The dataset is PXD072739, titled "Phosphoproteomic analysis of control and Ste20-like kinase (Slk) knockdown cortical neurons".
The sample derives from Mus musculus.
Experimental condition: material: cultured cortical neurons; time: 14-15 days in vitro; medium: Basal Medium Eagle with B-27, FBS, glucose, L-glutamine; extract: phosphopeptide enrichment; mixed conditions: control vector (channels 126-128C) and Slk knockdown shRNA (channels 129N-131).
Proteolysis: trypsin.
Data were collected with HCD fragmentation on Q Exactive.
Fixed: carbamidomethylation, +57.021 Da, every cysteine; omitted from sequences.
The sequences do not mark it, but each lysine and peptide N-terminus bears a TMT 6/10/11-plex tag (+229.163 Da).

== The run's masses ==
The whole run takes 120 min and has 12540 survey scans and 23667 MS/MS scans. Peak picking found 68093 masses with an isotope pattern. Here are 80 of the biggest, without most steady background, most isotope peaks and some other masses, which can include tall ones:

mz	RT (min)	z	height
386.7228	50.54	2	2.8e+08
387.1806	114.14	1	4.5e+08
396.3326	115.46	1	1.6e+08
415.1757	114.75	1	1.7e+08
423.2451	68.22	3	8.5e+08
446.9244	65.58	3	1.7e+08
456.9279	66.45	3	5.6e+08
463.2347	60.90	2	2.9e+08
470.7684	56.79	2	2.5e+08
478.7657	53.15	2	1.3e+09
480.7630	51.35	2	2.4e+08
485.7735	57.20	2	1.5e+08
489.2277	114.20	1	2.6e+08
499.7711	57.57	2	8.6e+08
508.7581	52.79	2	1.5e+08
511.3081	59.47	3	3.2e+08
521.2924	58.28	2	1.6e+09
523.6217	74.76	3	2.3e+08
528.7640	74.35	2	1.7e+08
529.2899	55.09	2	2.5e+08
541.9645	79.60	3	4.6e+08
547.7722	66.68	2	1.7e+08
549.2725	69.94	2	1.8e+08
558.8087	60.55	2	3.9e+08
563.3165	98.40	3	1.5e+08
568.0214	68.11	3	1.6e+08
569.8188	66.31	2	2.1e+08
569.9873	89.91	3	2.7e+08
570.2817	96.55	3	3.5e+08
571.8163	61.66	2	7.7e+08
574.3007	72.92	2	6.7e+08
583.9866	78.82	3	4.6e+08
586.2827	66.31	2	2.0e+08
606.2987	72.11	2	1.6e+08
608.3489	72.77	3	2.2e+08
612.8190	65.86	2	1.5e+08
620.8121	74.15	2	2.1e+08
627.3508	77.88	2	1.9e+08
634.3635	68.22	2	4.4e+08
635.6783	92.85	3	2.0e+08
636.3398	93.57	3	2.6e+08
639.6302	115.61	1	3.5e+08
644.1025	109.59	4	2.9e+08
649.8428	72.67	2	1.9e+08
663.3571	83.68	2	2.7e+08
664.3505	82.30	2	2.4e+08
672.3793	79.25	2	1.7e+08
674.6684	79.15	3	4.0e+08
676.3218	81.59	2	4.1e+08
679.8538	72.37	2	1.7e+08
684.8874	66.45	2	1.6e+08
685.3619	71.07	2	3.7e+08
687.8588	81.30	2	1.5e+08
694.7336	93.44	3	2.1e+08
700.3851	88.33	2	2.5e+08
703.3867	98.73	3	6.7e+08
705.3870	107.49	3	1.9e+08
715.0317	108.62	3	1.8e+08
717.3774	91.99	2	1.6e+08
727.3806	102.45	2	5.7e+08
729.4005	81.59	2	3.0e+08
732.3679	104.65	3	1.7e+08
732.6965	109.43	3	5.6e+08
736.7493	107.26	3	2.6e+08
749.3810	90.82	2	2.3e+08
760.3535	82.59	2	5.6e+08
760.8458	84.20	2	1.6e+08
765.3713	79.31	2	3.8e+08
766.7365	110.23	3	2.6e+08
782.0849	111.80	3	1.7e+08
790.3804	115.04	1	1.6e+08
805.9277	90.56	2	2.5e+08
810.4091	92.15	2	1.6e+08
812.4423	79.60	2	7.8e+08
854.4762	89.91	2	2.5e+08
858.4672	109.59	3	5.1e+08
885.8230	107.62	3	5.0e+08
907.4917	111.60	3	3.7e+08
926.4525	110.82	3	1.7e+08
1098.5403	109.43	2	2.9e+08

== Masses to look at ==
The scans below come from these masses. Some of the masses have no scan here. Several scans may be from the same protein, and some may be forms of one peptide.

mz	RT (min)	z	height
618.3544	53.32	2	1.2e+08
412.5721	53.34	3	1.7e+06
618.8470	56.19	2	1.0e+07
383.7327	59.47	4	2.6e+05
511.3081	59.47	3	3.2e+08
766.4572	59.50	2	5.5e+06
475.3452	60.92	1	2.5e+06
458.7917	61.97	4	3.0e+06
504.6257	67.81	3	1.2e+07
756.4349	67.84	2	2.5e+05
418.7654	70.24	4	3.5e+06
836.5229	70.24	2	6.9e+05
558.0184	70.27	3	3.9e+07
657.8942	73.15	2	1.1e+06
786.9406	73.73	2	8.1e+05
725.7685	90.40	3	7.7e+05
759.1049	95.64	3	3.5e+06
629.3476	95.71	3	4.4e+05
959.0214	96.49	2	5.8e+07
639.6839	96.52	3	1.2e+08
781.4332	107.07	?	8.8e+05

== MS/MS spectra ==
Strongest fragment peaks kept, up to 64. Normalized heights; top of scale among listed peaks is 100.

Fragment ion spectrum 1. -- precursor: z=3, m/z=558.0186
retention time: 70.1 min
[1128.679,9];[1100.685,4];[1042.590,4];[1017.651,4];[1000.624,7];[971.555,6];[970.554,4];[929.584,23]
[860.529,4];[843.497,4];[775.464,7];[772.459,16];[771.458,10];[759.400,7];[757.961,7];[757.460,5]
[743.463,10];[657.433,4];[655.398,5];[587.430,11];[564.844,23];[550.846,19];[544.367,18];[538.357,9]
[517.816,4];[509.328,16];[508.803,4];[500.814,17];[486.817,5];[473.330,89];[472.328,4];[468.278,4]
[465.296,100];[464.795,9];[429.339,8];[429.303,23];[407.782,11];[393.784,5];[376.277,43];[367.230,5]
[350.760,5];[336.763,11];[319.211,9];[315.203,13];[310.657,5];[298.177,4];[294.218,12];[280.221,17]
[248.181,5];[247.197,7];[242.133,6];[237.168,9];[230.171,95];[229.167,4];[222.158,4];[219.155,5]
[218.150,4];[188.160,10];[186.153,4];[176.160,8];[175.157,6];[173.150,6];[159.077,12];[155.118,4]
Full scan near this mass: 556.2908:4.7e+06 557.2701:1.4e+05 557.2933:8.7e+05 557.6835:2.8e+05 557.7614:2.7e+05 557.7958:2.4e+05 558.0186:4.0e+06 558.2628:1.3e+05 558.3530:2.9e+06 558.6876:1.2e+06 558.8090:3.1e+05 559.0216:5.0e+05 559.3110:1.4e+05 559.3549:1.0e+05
Candidate sequences:
#1 KLNDAQAPK | near certain, 99%
Source protein: Immunoglobulin G-binding protein A (spa, P38507, Staphylococcus aureus), a common contaminant
Fragment matches:
ion	m/z
y1 +K	376.277
y2 +P	473.330
y2++	237.168
y3 +A	544.367
y5 +AQ	743.463
b1 +K	587.430
b1++	294.218
b2++ +L	350.760
b3++ +N	407.782
b4 +D	929.584
b4++	465.296
b5 +A	1000.624
b5++	500.814
b6 +Q	1128.679
b6++	564.844
y4-NH3	655.398
a6	1100.685
whole tag	230.171

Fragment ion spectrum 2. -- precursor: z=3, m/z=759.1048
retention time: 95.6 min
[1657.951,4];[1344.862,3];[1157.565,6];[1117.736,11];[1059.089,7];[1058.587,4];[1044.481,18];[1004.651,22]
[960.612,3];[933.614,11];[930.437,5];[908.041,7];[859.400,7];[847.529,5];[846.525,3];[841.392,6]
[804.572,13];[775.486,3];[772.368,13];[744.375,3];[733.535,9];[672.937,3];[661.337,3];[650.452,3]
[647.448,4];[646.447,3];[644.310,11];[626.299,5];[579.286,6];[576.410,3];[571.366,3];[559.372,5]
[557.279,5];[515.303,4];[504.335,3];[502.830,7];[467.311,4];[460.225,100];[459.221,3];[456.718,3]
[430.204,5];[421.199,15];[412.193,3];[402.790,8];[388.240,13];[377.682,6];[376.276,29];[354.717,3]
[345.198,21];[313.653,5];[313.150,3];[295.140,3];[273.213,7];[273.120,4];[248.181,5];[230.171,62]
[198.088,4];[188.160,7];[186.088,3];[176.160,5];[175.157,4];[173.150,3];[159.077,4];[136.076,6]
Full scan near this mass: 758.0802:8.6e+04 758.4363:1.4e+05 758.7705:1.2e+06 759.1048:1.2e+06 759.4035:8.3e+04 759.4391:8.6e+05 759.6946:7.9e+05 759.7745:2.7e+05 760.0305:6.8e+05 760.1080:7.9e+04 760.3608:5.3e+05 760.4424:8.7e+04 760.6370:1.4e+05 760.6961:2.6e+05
Candidate sequences:
#1 DDPSQSANLLAEAKK with an M+1 precursor | near certain, 99%
Source protein: Immunoglobulin G-binding protein A (spa, P38507, Staphylococcus aureus), a common contaminant
Fragment matches:
ion	m/z
y1 +K	376.276
y2 +K	733.535
y3 +A	804.572
y3++	402.790
y4 +E	933.614
y4++	467.311
y5 +A	1004.651
y5++	502.830
y6 +L	1117.736
y6++	559.372
y8 +NL	1344.862
y8++	672.937
y13++	908.041
b1 +D	345.198
b2 +D	460.225
b3 +P	557.279
b4 +S	644.310
b5 +Q	772.368
b6 +S	859.400
b7 +A	930.437
b8 +N	1044.481
b9 +L	1157.565
b4-H2O	626.299
b6-H2O	841.392
a5	744.375
SA internal	159.077
AN internal	186.088
SAN internal	273.120
PSQ-H2O internal	295.140
PSQ internal	313.150
whole tag	230.171

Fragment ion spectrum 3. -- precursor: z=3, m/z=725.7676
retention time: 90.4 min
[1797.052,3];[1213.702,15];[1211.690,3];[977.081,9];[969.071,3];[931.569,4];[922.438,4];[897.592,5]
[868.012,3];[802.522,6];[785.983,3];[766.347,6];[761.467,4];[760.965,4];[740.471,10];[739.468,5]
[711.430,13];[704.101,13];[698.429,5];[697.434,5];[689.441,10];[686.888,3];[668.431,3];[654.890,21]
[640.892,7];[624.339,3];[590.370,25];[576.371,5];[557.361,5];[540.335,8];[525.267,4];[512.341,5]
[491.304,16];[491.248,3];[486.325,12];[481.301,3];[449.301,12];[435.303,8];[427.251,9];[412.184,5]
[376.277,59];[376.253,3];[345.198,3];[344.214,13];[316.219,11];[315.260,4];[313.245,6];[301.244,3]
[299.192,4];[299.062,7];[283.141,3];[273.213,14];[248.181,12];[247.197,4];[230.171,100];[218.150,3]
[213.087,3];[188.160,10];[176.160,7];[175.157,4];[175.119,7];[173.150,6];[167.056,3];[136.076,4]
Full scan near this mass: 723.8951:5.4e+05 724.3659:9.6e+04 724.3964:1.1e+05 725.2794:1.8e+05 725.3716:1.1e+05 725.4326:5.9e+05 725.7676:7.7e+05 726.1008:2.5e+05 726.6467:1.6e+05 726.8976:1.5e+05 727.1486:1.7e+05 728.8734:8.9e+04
Candidate sequences:
#1 NM(ox)IKPGQELVVDK with an M+1 precursor | near certain, 99%
Source protein: Immunoglobulin G-binding protein A (spa, P38507, Staphylococcus aureus), a common contaminant
Fragment matches:
ion	m/z
y1 +K	376.277
y2 +D	491.304
y3 +V	590.370
y4 +V	689.441
y5 +L	802.522
y6 +E	931.569
y9 +PGQ	1213.702
y10++ +K	785.983
b1 +N	344.214
b2 +M(ox)	491.248
b4++ +IK	481.301
b8++	686.888
b2-CH4SO	427.251
b3-CH4SO	540.335
b4-CH4SO	897.592
a1	316.219
prec-CH4SO+++	704.101
PGQ internal	283.141
PGQE internal	412.184
KPG internal	512.341
PGQEL internal	525.267
PGQELV internal	624.339
whole tag	230.171

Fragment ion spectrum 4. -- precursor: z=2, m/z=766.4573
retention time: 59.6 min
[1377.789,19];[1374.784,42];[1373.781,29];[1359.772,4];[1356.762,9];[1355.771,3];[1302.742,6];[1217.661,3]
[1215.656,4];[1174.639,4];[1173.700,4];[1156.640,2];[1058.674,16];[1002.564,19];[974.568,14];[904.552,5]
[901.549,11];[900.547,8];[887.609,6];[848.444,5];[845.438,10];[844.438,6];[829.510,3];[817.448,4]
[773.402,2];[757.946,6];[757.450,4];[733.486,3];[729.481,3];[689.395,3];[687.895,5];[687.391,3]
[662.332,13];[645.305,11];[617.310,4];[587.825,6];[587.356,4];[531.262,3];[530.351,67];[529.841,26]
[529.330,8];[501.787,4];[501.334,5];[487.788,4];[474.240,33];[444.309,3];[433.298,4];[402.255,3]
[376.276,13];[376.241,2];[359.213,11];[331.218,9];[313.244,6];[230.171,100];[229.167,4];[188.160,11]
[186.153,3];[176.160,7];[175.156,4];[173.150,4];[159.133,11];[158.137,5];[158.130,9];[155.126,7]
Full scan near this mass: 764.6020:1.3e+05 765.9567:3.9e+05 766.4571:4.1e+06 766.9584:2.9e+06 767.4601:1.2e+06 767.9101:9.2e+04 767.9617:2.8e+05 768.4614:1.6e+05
Candidate sequences:
#1 EDGNKPGK | near certain, 99%
Source protein: Immunoglobulin G-binding protein A (spa, P38507, Staphylococcus aureus), a common contaminant
Fragment matches:
ion	m/z
y1 +K	376.276
y2 +G	433.298
y3 +P	530.351
y4 +K	887.609
y4++	444.309
y5++ +N	501.334
y6 +G	1058.674
y6++	529.841
y7 +D	1173.700
y7++	587.356
b1 +E	359.213
b2 +D	474.240
b3 +G	531.262
b4 +N	645.305
b5 +K	1002.564
b5++	501.787
b7 +PG	1156.640
a1	331.218
a4	617.310
a5	974.568
prec-H2O++	757.450
prec-NH3++	757.946
GNK internal	529.330
whole tag	230.171

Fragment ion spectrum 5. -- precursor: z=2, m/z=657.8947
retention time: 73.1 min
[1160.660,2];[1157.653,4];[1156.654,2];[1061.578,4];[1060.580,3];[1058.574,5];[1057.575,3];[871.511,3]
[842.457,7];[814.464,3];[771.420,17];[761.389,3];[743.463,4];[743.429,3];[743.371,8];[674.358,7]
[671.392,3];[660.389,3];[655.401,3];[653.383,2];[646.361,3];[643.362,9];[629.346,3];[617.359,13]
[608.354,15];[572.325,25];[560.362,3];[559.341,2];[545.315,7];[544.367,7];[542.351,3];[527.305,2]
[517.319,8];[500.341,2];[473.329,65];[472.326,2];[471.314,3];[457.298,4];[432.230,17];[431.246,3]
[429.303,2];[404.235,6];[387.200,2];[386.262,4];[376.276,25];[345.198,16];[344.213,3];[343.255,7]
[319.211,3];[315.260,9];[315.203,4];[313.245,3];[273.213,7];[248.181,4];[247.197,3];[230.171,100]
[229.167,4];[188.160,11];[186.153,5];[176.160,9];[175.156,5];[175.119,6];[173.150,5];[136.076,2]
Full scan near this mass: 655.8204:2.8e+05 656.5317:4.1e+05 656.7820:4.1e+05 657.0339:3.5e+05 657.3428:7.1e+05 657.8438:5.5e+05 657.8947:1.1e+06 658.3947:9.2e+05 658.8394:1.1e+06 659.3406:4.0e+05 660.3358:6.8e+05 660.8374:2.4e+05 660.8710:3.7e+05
Compared with scan 1, the neutral mass is about 357.26 Da lighter. Recurring here: that scan's y1, y2, y3 and y5. Moved by the same mass: that scan's b4 to 572.325 (b3 here), b5 to 643.362 (b4 here), b6 to 771.420 (b5 here).
Candidate sequences:
#1 LNDAQAPK | near certain, 99%
Source protein: Immunoglobulin G-binding protein A (spa, P38507, Staphylococcus aureus), a common contaminant
Fragment matches:
ion	m/z
y1 +K	376.276
y2 +P	473.329
y3 +A	544.367
y5 +AQ	743.463
b1 +L	343.255
b2 +N	457.298
b3 +D	572.325
b4 +A	643.362
b5 +Q	771.420
b6 +A	842.457
y4-NH3	655.401
a1	315.260
a2	429.303
a5	743.429
a6	814.464
whole tag	230.171

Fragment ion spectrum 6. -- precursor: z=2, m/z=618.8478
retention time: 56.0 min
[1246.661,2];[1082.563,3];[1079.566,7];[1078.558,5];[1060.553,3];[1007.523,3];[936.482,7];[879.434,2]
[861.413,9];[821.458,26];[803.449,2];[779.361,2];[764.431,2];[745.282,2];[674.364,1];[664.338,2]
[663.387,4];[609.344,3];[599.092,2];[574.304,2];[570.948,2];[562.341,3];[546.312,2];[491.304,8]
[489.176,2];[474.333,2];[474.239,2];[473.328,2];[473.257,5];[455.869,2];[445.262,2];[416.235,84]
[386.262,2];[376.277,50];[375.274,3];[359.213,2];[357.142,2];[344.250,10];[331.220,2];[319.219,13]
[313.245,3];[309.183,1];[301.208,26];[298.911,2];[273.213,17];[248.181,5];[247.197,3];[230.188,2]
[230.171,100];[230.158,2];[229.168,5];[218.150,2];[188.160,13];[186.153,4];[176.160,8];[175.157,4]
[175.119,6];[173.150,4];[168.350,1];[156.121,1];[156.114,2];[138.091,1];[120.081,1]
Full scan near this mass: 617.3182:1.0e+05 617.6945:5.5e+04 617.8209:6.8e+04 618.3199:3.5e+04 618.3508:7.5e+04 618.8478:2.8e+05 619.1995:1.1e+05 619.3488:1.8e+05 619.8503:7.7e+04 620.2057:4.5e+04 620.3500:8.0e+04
Candidate sequences:
#1 AN(deam)GTTADK | near certain, 99%
Source protein: Immunoglobulin G-binding protein A (spa, P38507, Staphylococcus aureus), a common contaminant
Fragment matches:
ion	m/z
y1 +K	376.277
y2 +D	491.304
y3 +A	562.341
y4 +T	663.387
y5 +T	764.431
y6 +G	821.458
y7 +N(deam)	936.482
b1 +A	301.208
b2 +N(deam)	416.235
b3 +G	473.257
b4 +T	574.304
b7 +TAD	861.413
y6-H2O	803.449
a1	273.213
a3	445.262
a4	546.312
whole tag	230.171

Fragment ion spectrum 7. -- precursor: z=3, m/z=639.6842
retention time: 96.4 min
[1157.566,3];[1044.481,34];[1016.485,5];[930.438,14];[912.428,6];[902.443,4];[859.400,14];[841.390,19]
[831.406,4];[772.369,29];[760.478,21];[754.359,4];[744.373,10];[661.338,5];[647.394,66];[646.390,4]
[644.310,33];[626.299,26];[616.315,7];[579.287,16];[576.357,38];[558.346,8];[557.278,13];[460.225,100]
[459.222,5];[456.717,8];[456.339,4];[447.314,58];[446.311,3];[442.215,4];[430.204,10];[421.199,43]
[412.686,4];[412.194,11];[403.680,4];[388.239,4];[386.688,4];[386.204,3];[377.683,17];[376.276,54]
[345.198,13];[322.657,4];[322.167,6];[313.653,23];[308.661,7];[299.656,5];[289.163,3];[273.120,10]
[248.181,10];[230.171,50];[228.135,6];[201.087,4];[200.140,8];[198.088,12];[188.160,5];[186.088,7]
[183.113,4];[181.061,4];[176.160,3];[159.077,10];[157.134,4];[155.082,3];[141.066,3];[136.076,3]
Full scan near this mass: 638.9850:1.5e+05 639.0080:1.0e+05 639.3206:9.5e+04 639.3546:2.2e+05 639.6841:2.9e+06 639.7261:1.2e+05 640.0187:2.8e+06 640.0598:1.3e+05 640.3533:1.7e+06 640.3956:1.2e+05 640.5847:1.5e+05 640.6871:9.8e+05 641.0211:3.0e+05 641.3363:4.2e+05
Candidate sequences:
#1 DDPSQSANLLAEAK | near certain, 99%
Source protein: Immunoglobulin G-binding protein A (spa, P38507, Staphylococcus aureus), a common contaminant
Fragment matches:
ion	m/z
y1 +K	376.276
y2 +A	447.314
y3 +E	576.357
y4 +A	647.394
y5 +L	760.478
b1 +D	345.198
b2 +D	460.225
b3 +P	557.278
b4 +S	644.310
b5 +Q	772.369
b6 +S	859.400
b7 +A	930.438
b8 +N	1044.481
b9 +L	1157.566
y3-H2O	558.346
b2-H2O	442.215
b4-H2O	626.299
b5-H2O	754.359
b6-H2O	841.390
b7-H2O	912.428
a4	616.315
a5	744.373
a6	831.406
a7	902.443
a8	1016.485
SA-H2O internal	141.066
SA internal	159.077
AN internal	186.088
NL-CO internal	200.140
AE internal	201.087
NL internal	228.135
SAN internal	273.120
SANL internal	386.204
whole tag	230.171

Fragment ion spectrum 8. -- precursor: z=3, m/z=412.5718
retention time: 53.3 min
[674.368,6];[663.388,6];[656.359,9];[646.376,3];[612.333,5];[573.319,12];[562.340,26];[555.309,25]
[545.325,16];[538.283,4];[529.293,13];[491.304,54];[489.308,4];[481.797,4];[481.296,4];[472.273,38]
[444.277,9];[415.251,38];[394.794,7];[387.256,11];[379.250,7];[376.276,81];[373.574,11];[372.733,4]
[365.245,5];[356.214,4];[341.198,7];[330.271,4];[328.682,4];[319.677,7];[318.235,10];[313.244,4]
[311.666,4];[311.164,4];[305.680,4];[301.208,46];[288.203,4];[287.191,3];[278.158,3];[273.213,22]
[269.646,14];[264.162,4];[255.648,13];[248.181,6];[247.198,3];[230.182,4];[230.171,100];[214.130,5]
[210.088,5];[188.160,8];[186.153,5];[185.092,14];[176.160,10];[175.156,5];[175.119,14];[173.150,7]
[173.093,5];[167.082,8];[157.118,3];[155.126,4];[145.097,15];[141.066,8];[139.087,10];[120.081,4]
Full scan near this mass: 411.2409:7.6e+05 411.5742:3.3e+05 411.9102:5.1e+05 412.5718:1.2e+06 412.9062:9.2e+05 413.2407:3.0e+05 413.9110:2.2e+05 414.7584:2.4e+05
Compared with scan 6, this peptide measures about 0.99 Da lighter. Recurring here: that scan's b1, y1, y2, y3 and y4. Moved by the same mass: that scan's b2 to 415.251, b3 to 472.273, b4 to 573.319.
Candidate sequences:
#1 ANGTTADK | near certain, 99%
Source protein: Immunoglobulin G-binding protein A (spa, P38507, Staphylococcus aureus), a common contaminant
Fragment matches:
ion	m/z
y1 +K	376.276
y2 +D	491.304
y3 +A	562.340
y4 +T	663.388
b1 +A	301.208
b2 +N	415.251
b3 +G	472.273
b4 +T	573.319
b5 +T	674.368
b4-H2O	555.309
b5-H2O	656.359
a1	273.213
a2	387.256
a3	444.277
a4	545.325
a5	646.376
TA-CO internal	145.097
TA internal	173.093
whole tag	230.171

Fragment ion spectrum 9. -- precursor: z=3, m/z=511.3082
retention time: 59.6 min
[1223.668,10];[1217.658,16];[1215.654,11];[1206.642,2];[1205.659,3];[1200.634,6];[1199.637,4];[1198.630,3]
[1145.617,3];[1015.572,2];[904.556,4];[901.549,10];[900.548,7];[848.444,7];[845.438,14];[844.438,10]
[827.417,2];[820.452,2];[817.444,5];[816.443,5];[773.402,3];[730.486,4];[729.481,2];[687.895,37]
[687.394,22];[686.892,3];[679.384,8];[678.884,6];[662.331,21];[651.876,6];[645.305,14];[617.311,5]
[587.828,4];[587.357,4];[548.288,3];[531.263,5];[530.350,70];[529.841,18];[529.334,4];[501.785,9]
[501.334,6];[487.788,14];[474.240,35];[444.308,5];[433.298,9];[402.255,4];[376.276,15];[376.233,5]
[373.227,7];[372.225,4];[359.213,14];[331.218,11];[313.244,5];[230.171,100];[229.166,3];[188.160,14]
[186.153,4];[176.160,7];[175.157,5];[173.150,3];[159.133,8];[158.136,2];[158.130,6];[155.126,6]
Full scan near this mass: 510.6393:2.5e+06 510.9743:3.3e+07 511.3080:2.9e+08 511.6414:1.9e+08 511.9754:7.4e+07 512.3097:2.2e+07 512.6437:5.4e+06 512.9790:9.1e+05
The same neutral mass as scan 4, at another charge and at about the same time. Recurring here: that scan's b5++, y1, y2, y3, y4++, y5++, y6++ and y7++.
Candidate sequences:
#1 EDGNKPGK | near certain, 99%
Source protein: Immunoglobulin G-binding protein A (spa, P38507, Staphylococcus aureus), a common contaminant
Fragment matches:
ion	m/z
y1 +K	376.276
y2 +G	433.298
y3 +P	530.350
y4++ +K	444.308
y5++ +N	501.334
y6++ +G	529.841
y7++ +D	587.357
b1 +E	359.213
b2 +D	474.240
b3 +G	531.263
b4 +N	645.305
b5++ +K	501.785
a1	331.218
a4	617.311
GNK internal	529.334
whole tag	230.171

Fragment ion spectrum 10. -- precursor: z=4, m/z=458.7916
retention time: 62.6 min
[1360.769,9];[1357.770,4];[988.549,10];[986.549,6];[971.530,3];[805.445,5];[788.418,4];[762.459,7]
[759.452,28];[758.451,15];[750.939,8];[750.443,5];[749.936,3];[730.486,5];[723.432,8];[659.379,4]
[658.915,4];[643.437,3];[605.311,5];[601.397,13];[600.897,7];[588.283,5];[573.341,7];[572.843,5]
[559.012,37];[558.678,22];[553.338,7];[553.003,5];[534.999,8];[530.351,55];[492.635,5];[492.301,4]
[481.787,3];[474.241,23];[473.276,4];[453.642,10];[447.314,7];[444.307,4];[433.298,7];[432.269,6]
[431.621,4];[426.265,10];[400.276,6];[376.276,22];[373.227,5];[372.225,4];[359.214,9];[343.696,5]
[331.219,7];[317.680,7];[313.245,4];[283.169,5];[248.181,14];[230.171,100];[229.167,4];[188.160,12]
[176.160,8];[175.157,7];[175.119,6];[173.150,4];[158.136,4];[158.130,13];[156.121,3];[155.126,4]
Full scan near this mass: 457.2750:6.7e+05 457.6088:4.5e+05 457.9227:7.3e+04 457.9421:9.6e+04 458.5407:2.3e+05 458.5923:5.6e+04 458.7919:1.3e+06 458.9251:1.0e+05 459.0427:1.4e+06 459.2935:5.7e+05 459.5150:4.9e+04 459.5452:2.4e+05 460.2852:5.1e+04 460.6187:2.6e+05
Candidate sequences:
#1 EDNKKPGK | near certain, 99%
Source protein: Immunoglobulin G-binding protein A (spa, P38507, Staphylococcus aureus), a common contaminant
Fragment matches:
ion	m/z
y1 +K	376.276
y2 +G	433.298
y3 +P	530.351
y4++ +K	444.307
y6+++ +NK	453.642
b1 +E	359.214
b2 +D	474.241
b3 +N	588.283
b4++ +K	473.276
a1	331.219
whole tag	230.171

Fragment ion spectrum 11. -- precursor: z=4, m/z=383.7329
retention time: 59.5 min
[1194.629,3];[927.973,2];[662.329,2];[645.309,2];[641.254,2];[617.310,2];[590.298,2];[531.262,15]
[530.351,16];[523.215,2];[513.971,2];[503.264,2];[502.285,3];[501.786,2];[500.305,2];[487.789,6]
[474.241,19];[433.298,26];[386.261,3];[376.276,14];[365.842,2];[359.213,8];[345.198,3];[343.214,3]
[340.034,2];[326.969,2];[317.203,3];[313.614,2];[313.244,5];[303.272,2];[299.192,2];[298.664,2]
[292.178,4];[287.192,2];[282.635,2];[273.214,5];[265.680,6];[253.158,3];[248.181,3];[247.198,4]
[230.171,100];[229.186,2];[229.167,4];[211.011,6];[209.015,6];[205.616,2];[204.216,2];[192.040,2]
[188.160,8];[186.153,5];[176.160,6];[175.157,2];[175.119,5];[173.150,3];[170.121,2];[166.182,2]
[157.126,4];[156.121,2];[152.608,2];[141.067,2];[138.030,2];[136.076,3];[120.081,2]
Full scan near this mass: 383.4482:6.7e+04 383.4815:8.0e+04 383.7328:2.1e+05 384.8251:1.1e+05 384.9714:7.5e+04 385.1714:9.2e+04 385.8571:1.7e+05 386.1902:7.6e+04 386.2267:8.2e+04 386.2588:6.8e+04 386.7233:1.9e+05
Same neutral mass as scan 9, at another charge and at about the same time. Recurring here: that scan's b1, b2, b3, b4, b5++, y1, y2 and y3.
Candidate sequences:
#1 EDGNKPGK | near certain, 99%
Source protein: Immunoglobulin G-binding protein A (spa, P38507, Staphylococcus aureus), a common contaminant
Fragment matches:
ion	m/z
y1 +K	376.276
y2 +G	433.298
y3 +P	530.351
y3++	265.680
b1 +E	359.213
b2 +D	474.241
b3 +G	531.262
b4 +N	645.309
b5++ +K	501.786
a3	503.264
a4	617.310
whole tag	230.171
b5++ M+1	502.285

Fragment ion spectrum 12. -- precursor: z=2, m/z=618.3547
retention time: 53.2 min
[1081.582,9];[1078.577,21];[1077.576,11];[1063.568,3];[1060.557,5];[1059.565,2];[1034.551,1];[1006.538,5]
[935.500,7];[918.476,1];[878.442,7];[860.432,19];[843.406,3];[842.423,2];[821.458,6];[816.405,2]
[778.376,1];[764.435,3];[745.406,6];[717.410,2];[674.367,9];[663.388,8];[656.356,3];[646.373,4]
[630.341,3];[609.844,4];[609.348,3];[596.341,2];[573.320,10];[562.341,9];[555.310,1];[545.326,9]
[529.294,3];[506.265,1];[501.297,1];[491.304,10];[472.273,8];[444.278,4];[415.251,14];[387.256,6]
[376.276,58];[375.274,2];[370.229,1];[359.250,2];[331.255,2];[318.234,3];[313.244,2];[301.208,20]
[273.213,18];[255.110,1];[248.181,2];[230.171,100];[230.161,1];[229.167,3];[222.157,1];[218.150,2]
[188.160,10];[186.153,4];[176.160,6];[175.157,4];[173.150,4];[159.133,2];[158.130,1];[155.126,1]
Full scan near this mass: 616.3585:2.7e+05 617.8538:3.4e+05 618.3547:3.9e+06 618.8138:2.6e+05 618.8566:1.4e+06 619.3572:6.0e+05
Same neutral mass as scan 8, in a different charge state and at about the same time. Recurring here: scan 8's b2, b3, b4, b5, y1, y2, y3 and y4.
Candidate sequences:
#1 ANGTTADK | near certain, 99%
Source protein: Immunoglobulin G-binding protein A (spa, P38507, Staphylococcus aureus), a common contaminant
Fragment matches:
ion	m/z
y1 +K	376.276
y2 +D	491.304
y3 +A	562.341
y4 +T	663.388
y5 +T	764.435
y6 +G	821.458
y7 +N	935.500
b1 +A	301.208
b2 +N	415.251
b3 +G	472.273
b4 +T	573.320
b5 +T	674.367
b6 +A	745.406
b7 +D	860.432
y1-NH3	359.250
y7-NH3	918.476
b4-H2O	555.310
b5-H2O	656.356
b7-H2O	842.423
b7-NH3	843.406
a1	273.213
a2	387.256
a3	444.278
a4	545.326
a5	646.373
a6	717.410
prec-H2O++	609.348
prec-NH3++	609.844
whole tag	230.171

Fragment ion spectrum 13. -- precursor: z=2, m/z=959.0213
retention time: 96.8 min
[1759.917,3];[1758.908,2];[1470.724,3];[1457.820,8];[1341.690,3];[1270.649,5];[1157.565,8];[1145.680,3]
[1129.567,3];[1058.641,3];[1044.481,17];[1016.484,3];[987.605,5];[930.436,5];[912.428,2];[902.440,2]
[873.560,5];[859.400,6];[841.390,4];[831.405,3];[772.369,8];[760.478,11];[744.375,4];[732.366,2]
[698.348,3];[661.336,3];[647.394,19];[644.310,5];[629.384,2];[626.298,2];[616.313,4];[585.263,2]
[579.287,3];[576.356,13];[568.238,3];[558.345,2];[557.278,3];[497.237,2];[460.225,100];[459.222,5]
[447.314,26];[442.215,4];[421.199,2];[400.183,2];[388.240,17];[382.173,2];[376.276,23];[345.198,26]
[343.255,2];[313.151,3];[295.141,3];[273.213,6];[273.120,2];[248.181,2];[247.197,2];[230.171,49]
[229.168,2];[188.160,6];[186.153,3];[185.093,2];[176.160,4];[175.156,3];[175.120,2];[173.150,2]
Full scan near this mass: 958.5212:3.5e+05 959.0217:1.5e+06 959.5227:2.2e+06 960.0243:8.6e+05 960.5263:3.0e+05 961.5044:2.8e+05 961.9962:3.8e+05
The same neutral mass as scan 7, at another charge and at about the same time. The peaks in common include that scan's b7, b8, b9, y1, y2, y3, y4 and y5.
Candidate sequences:
#1 DDPSQSANLLAEAK | near certain, 99%
Source protein: Immunoglobulin G-binding protein A (spa, P38507, Staphylococcus aureus), a common contaminant
Fragment matches:
ion	m/z
y1 +K	376.276
y2 +A	447.314
y3 +E	576.356
y4 +A	647.394
y5 +L	760.478
y6 +L	873.560
y7 +N	987.605
y8 +A	1058.641
y9 +S	1145.680
y12 +PSQ	1457.820
b1 +D	345.198
b2 +D	460.225
b3 +P	557.278
b4 +S	644.310
b5 +Q	772.369
b6 +S	859.400
b7 +A	930.436
b8 +N	1044.481
b9 +L	1157.565
b10 +L	1270.649
b11 +A	1341.690
b12 +E	1470.724
y3-H2O	558.345
y4-H2O	629.384
b2-H2O	442.215
b4-H2O	626.298
b6-H2O	841.390
b7-H2O	912.428
a4	616.313
a5	744.375
a6	831.405
a7	902.440
a8	1016.484
a9	1129.567
PS internal	185.093
SAN internal	273.120
PSQ-H2O internal	295.141
PSQ internal	313.151
PSQS internal	400.183
PSQSAN internal	585.263
whole tag	230.171

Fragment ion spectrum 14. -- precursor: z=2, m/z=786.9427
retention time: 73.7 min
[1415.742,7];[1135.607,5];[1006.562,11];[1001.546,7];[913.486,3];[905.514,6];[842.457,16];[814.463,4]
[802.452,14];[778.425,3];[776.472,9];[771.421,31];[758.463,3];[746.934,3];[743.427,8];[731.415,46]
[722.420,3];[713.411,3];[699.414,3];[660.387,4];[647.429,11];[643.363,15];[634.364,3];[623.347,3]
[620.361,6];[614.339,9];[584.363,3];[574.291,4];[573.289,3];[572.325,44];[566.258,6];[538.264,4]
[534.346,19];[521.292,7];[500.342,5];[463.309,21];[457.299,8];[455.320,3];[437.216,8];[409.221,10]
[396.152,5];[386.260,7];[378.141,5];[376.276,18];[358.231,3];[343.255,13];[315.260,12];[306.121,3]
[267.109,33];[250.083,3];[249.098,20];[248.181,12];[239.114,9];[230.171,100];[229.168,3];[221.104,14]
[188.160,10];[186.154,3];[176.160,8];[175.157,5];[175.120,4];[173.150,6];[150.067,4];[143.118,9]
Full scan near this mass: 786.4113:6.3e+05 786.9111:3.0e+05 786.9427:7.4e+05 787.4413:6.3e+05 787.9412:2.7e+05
Compared with scan 5, this peptide measures about 258.10 Da heavier. Recurring here: scan 5's b1, b2, b3, b4, b5 and b6. Shifted by that mass: that scan's y1 to 634.364 (y3 here), y2 to 731.415 (y4 here), y3 to 802.452 (y5 here), y5 to 1001.546 (y7 here).
Candidate sequences:
#1 LNDAQAPKEE | very likely, 90%
Source protein: Immunoglobulin G-binding protein A (spa, P38507, Staphylococcus aureus), a common contaminant
Fragment matches:
ion	m/z
y3 +KEE	634.364
y4 +P	731.415
y5 +A	802.452
y7 +AQ	1001.546
b1 +L	343.255
b2 +N	457.299
b3 +D	572.325
b4 +A	643.363
b5 +Q	771.421
b6 +A	842.457
b9++ +PKE	713.411
y6-NH3	913.486
a1	315.260
a5	743.427
a6	814.463
prec-NH3++	778.425
PKE internal	584.363
whole tag	230.171

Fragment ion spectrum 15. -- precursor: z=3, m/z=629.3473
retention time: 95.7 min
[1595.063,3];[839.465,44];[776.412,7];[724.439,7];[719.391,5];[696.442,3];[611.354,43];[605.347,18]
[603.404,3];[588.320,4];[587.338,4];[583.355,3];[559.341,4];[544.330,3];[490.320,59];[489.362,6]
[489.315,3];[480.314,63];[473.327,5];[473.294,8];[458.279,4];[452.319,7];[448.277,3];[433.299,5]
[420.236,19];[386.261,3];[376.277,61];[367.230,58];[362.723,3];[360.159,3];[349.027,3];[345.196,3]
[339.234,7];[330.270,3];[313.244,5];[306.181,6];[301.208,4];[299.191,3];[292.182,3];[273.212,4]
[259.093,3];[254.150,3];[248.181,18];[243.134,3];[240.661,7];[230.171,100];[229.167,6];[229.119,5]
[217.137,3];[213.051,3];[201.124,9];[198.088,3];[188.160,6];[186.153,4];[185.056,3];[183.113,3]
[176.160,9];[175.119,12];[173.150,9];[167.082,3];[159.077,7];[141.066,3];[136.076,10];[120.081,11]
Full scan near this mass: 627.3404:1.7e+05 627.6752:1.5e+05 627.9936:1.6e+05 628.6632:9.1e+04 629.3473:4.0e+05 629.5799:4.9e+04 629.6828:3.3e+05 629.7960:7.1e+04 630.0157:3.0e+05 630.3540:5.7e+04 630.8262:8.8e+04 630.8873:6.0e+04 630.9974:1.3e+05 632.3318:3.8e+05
Candidate sequences:
#1 HIMIDLGTGNN(deam)NK | near certain, 99%
Source protein: Thioredoxin-like protein 4A (Txnl4a, P83877)
Fragment matches:
ion	m/z
y1 +K	376.277
y2 +N	490.320
y3 +N(deam)	605.347
y4 +N	719.391
y5 +G	776.412
b1 +H	367.230
b2 +I	480.314
b2++	240.661
b3 +M	611.354
b3++	306.181
b4 +I	724.439
b4++	362.723
b5 +D	839.465
b5++	420.236
y2-NH3	473.294
y3-H2O	587.338
y3-NH3	588.320
a1	339.234
a2	452.319
a3	583.355
a4	696.442
GT-H2O internal	141.066
GT internal	159.077
ID-CO internal	201.124
ID internal	229.119
MID internal	360.159
whole tag	230.171

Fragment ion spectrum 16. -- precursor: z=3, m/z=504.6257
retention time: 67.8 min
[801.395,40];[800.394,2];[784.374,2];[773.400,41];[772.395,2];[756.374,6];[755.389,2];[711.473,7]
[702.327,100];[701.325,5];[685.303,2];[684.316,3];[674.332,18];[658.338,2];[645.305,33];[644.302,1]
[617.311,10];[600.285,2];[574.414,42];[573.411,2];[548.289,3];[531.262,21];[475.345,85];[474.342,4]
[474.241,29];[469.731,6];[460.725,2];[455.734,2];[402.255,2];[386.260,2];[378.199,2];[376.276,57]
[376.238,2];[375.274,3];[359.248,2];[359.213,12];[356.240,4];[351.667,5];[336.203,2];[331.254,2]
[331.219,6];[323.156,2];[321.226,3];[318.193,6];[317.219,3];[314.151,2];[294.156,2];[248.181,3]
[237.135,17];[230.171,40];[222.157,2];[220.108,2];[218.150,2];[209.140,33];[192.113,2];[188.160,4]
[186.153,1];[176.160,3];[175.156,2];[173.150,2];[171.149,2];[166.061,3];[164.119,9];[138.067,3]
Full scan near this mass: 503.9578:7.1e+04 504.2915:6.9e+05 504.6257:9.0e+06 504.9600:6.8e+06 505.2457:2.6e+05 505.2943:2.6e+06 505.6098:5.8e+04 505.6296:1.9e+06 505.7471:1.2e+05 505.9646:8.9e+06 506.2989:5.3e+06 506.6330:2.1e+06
Candidate sequences:
#1 EDGNGVHVVK | near certain, 99%
Source protein: Immunoglobulin G-binding protein A (spa, P38507, Staphylococcus aureus), a common contaminant
Fragment matches:
ion	m/z
y1 +K	376.276
y2 +V	475.345
y3 +V	574.414
y4 +H	711.473
y4++	356.240
b1 +E	359.213
b2 +D	474.241
b3 +G	531.262
b4 +N	645.305
b5 +G	702.327
b6 +V	801.395
b7++ +H	469.731
y1-NH3	359.248
b5-H2O	684.316
b5-NH3	685.303
b6-NH3	784.374
b7-H2O++	460.725
a1	331.219
a4	617.311
a5	674.332
a6	773.400
VH-CO internal	209.140
VH internal	237.135
GVH internal	294.156
VHV internal	336.203
whole tag	230.171

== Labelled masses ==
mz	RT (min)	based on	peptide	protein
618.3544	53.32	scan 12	ANGTTADK	spa of Staphylococcus aureus, a contaminant
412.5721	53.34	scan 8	ANGTTADK	spa of Staphylococcus aureus, a contaminant
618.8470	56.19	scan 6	AN(deam)GTTADK	spa of Staphylococcus aureus, a contaminant
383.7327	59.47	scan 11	EDGNKPGK	spa of Staphylococcus aureus, a contaminant
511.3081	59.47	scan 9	EDGNKPGK	spa of Staphylococcus aureus, a contaminant
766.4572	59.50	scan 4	EDGNKPGK	spa of Staphylococcus aureus, a contaminant
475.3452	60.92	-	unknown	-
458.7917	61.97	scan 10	EDNKKPGK	spa of Staphylococcus aureus, a contaminant
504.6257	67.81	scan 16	EDGNGVHVVK	spa of Staphylococcus aureus, a contaminant
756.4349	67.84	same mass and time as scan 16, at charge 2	EDGNGVHVVK	spa of Staphylococcus aureus, a contaminant
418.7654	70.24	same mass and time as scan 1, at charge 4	KLNDAQAPK	spa of Staphylococcus aureus, a contaminant
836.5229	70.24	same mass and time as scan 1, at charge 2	KLNDAQAPK	spa of Staphylococcus aureus, a contaminant
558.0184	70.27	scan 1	KLNDAQAPK	spa of Staphylococcus aureus, a contaminant
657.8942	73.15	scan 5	LNDAQAPK	spa of Staphylococcus aureus, a contaminant
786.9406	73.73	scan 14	LNDAQAPKEE	spa of Staphylococcus aureus, a contaminant
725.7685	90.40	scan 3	NM(ox)IKPGQELVVDK with an M+1 precursor	spa of Staphylococcus aureus, a contaminant
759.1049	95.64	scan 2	DDPSQSANLLAEAKK with an M+1 precursor	spa of Staphylococcus aureus, a contaminant
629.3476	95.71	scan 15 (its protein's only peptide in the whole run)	HIMIDLGTGNN(deam)NK	Txnl4a (rests on one peptide)
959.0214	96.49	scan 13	DDPSQSANLLAEAK	spa of Staphylococcus aureus, a contaminant
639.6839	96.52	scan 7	DDPSQSANLLAEAK	spa of Staphylococcus aureus, a contaminant
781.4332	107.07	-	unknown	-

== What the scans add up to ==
- Scans 1, 2, 3, 4, 5, 6, 7, 8, 9, 10, 11, 12, 13, 14 and 16: 10 peptides of Immunoglobulin G-binding protein A (spa, P38507, Staphylococcus aureus), a common contaminant. These scans cover residues 189-203, 261-269, 320-329, 337-344, 353-360, 409-418, 429-436 and 447-459 of its 508 residues.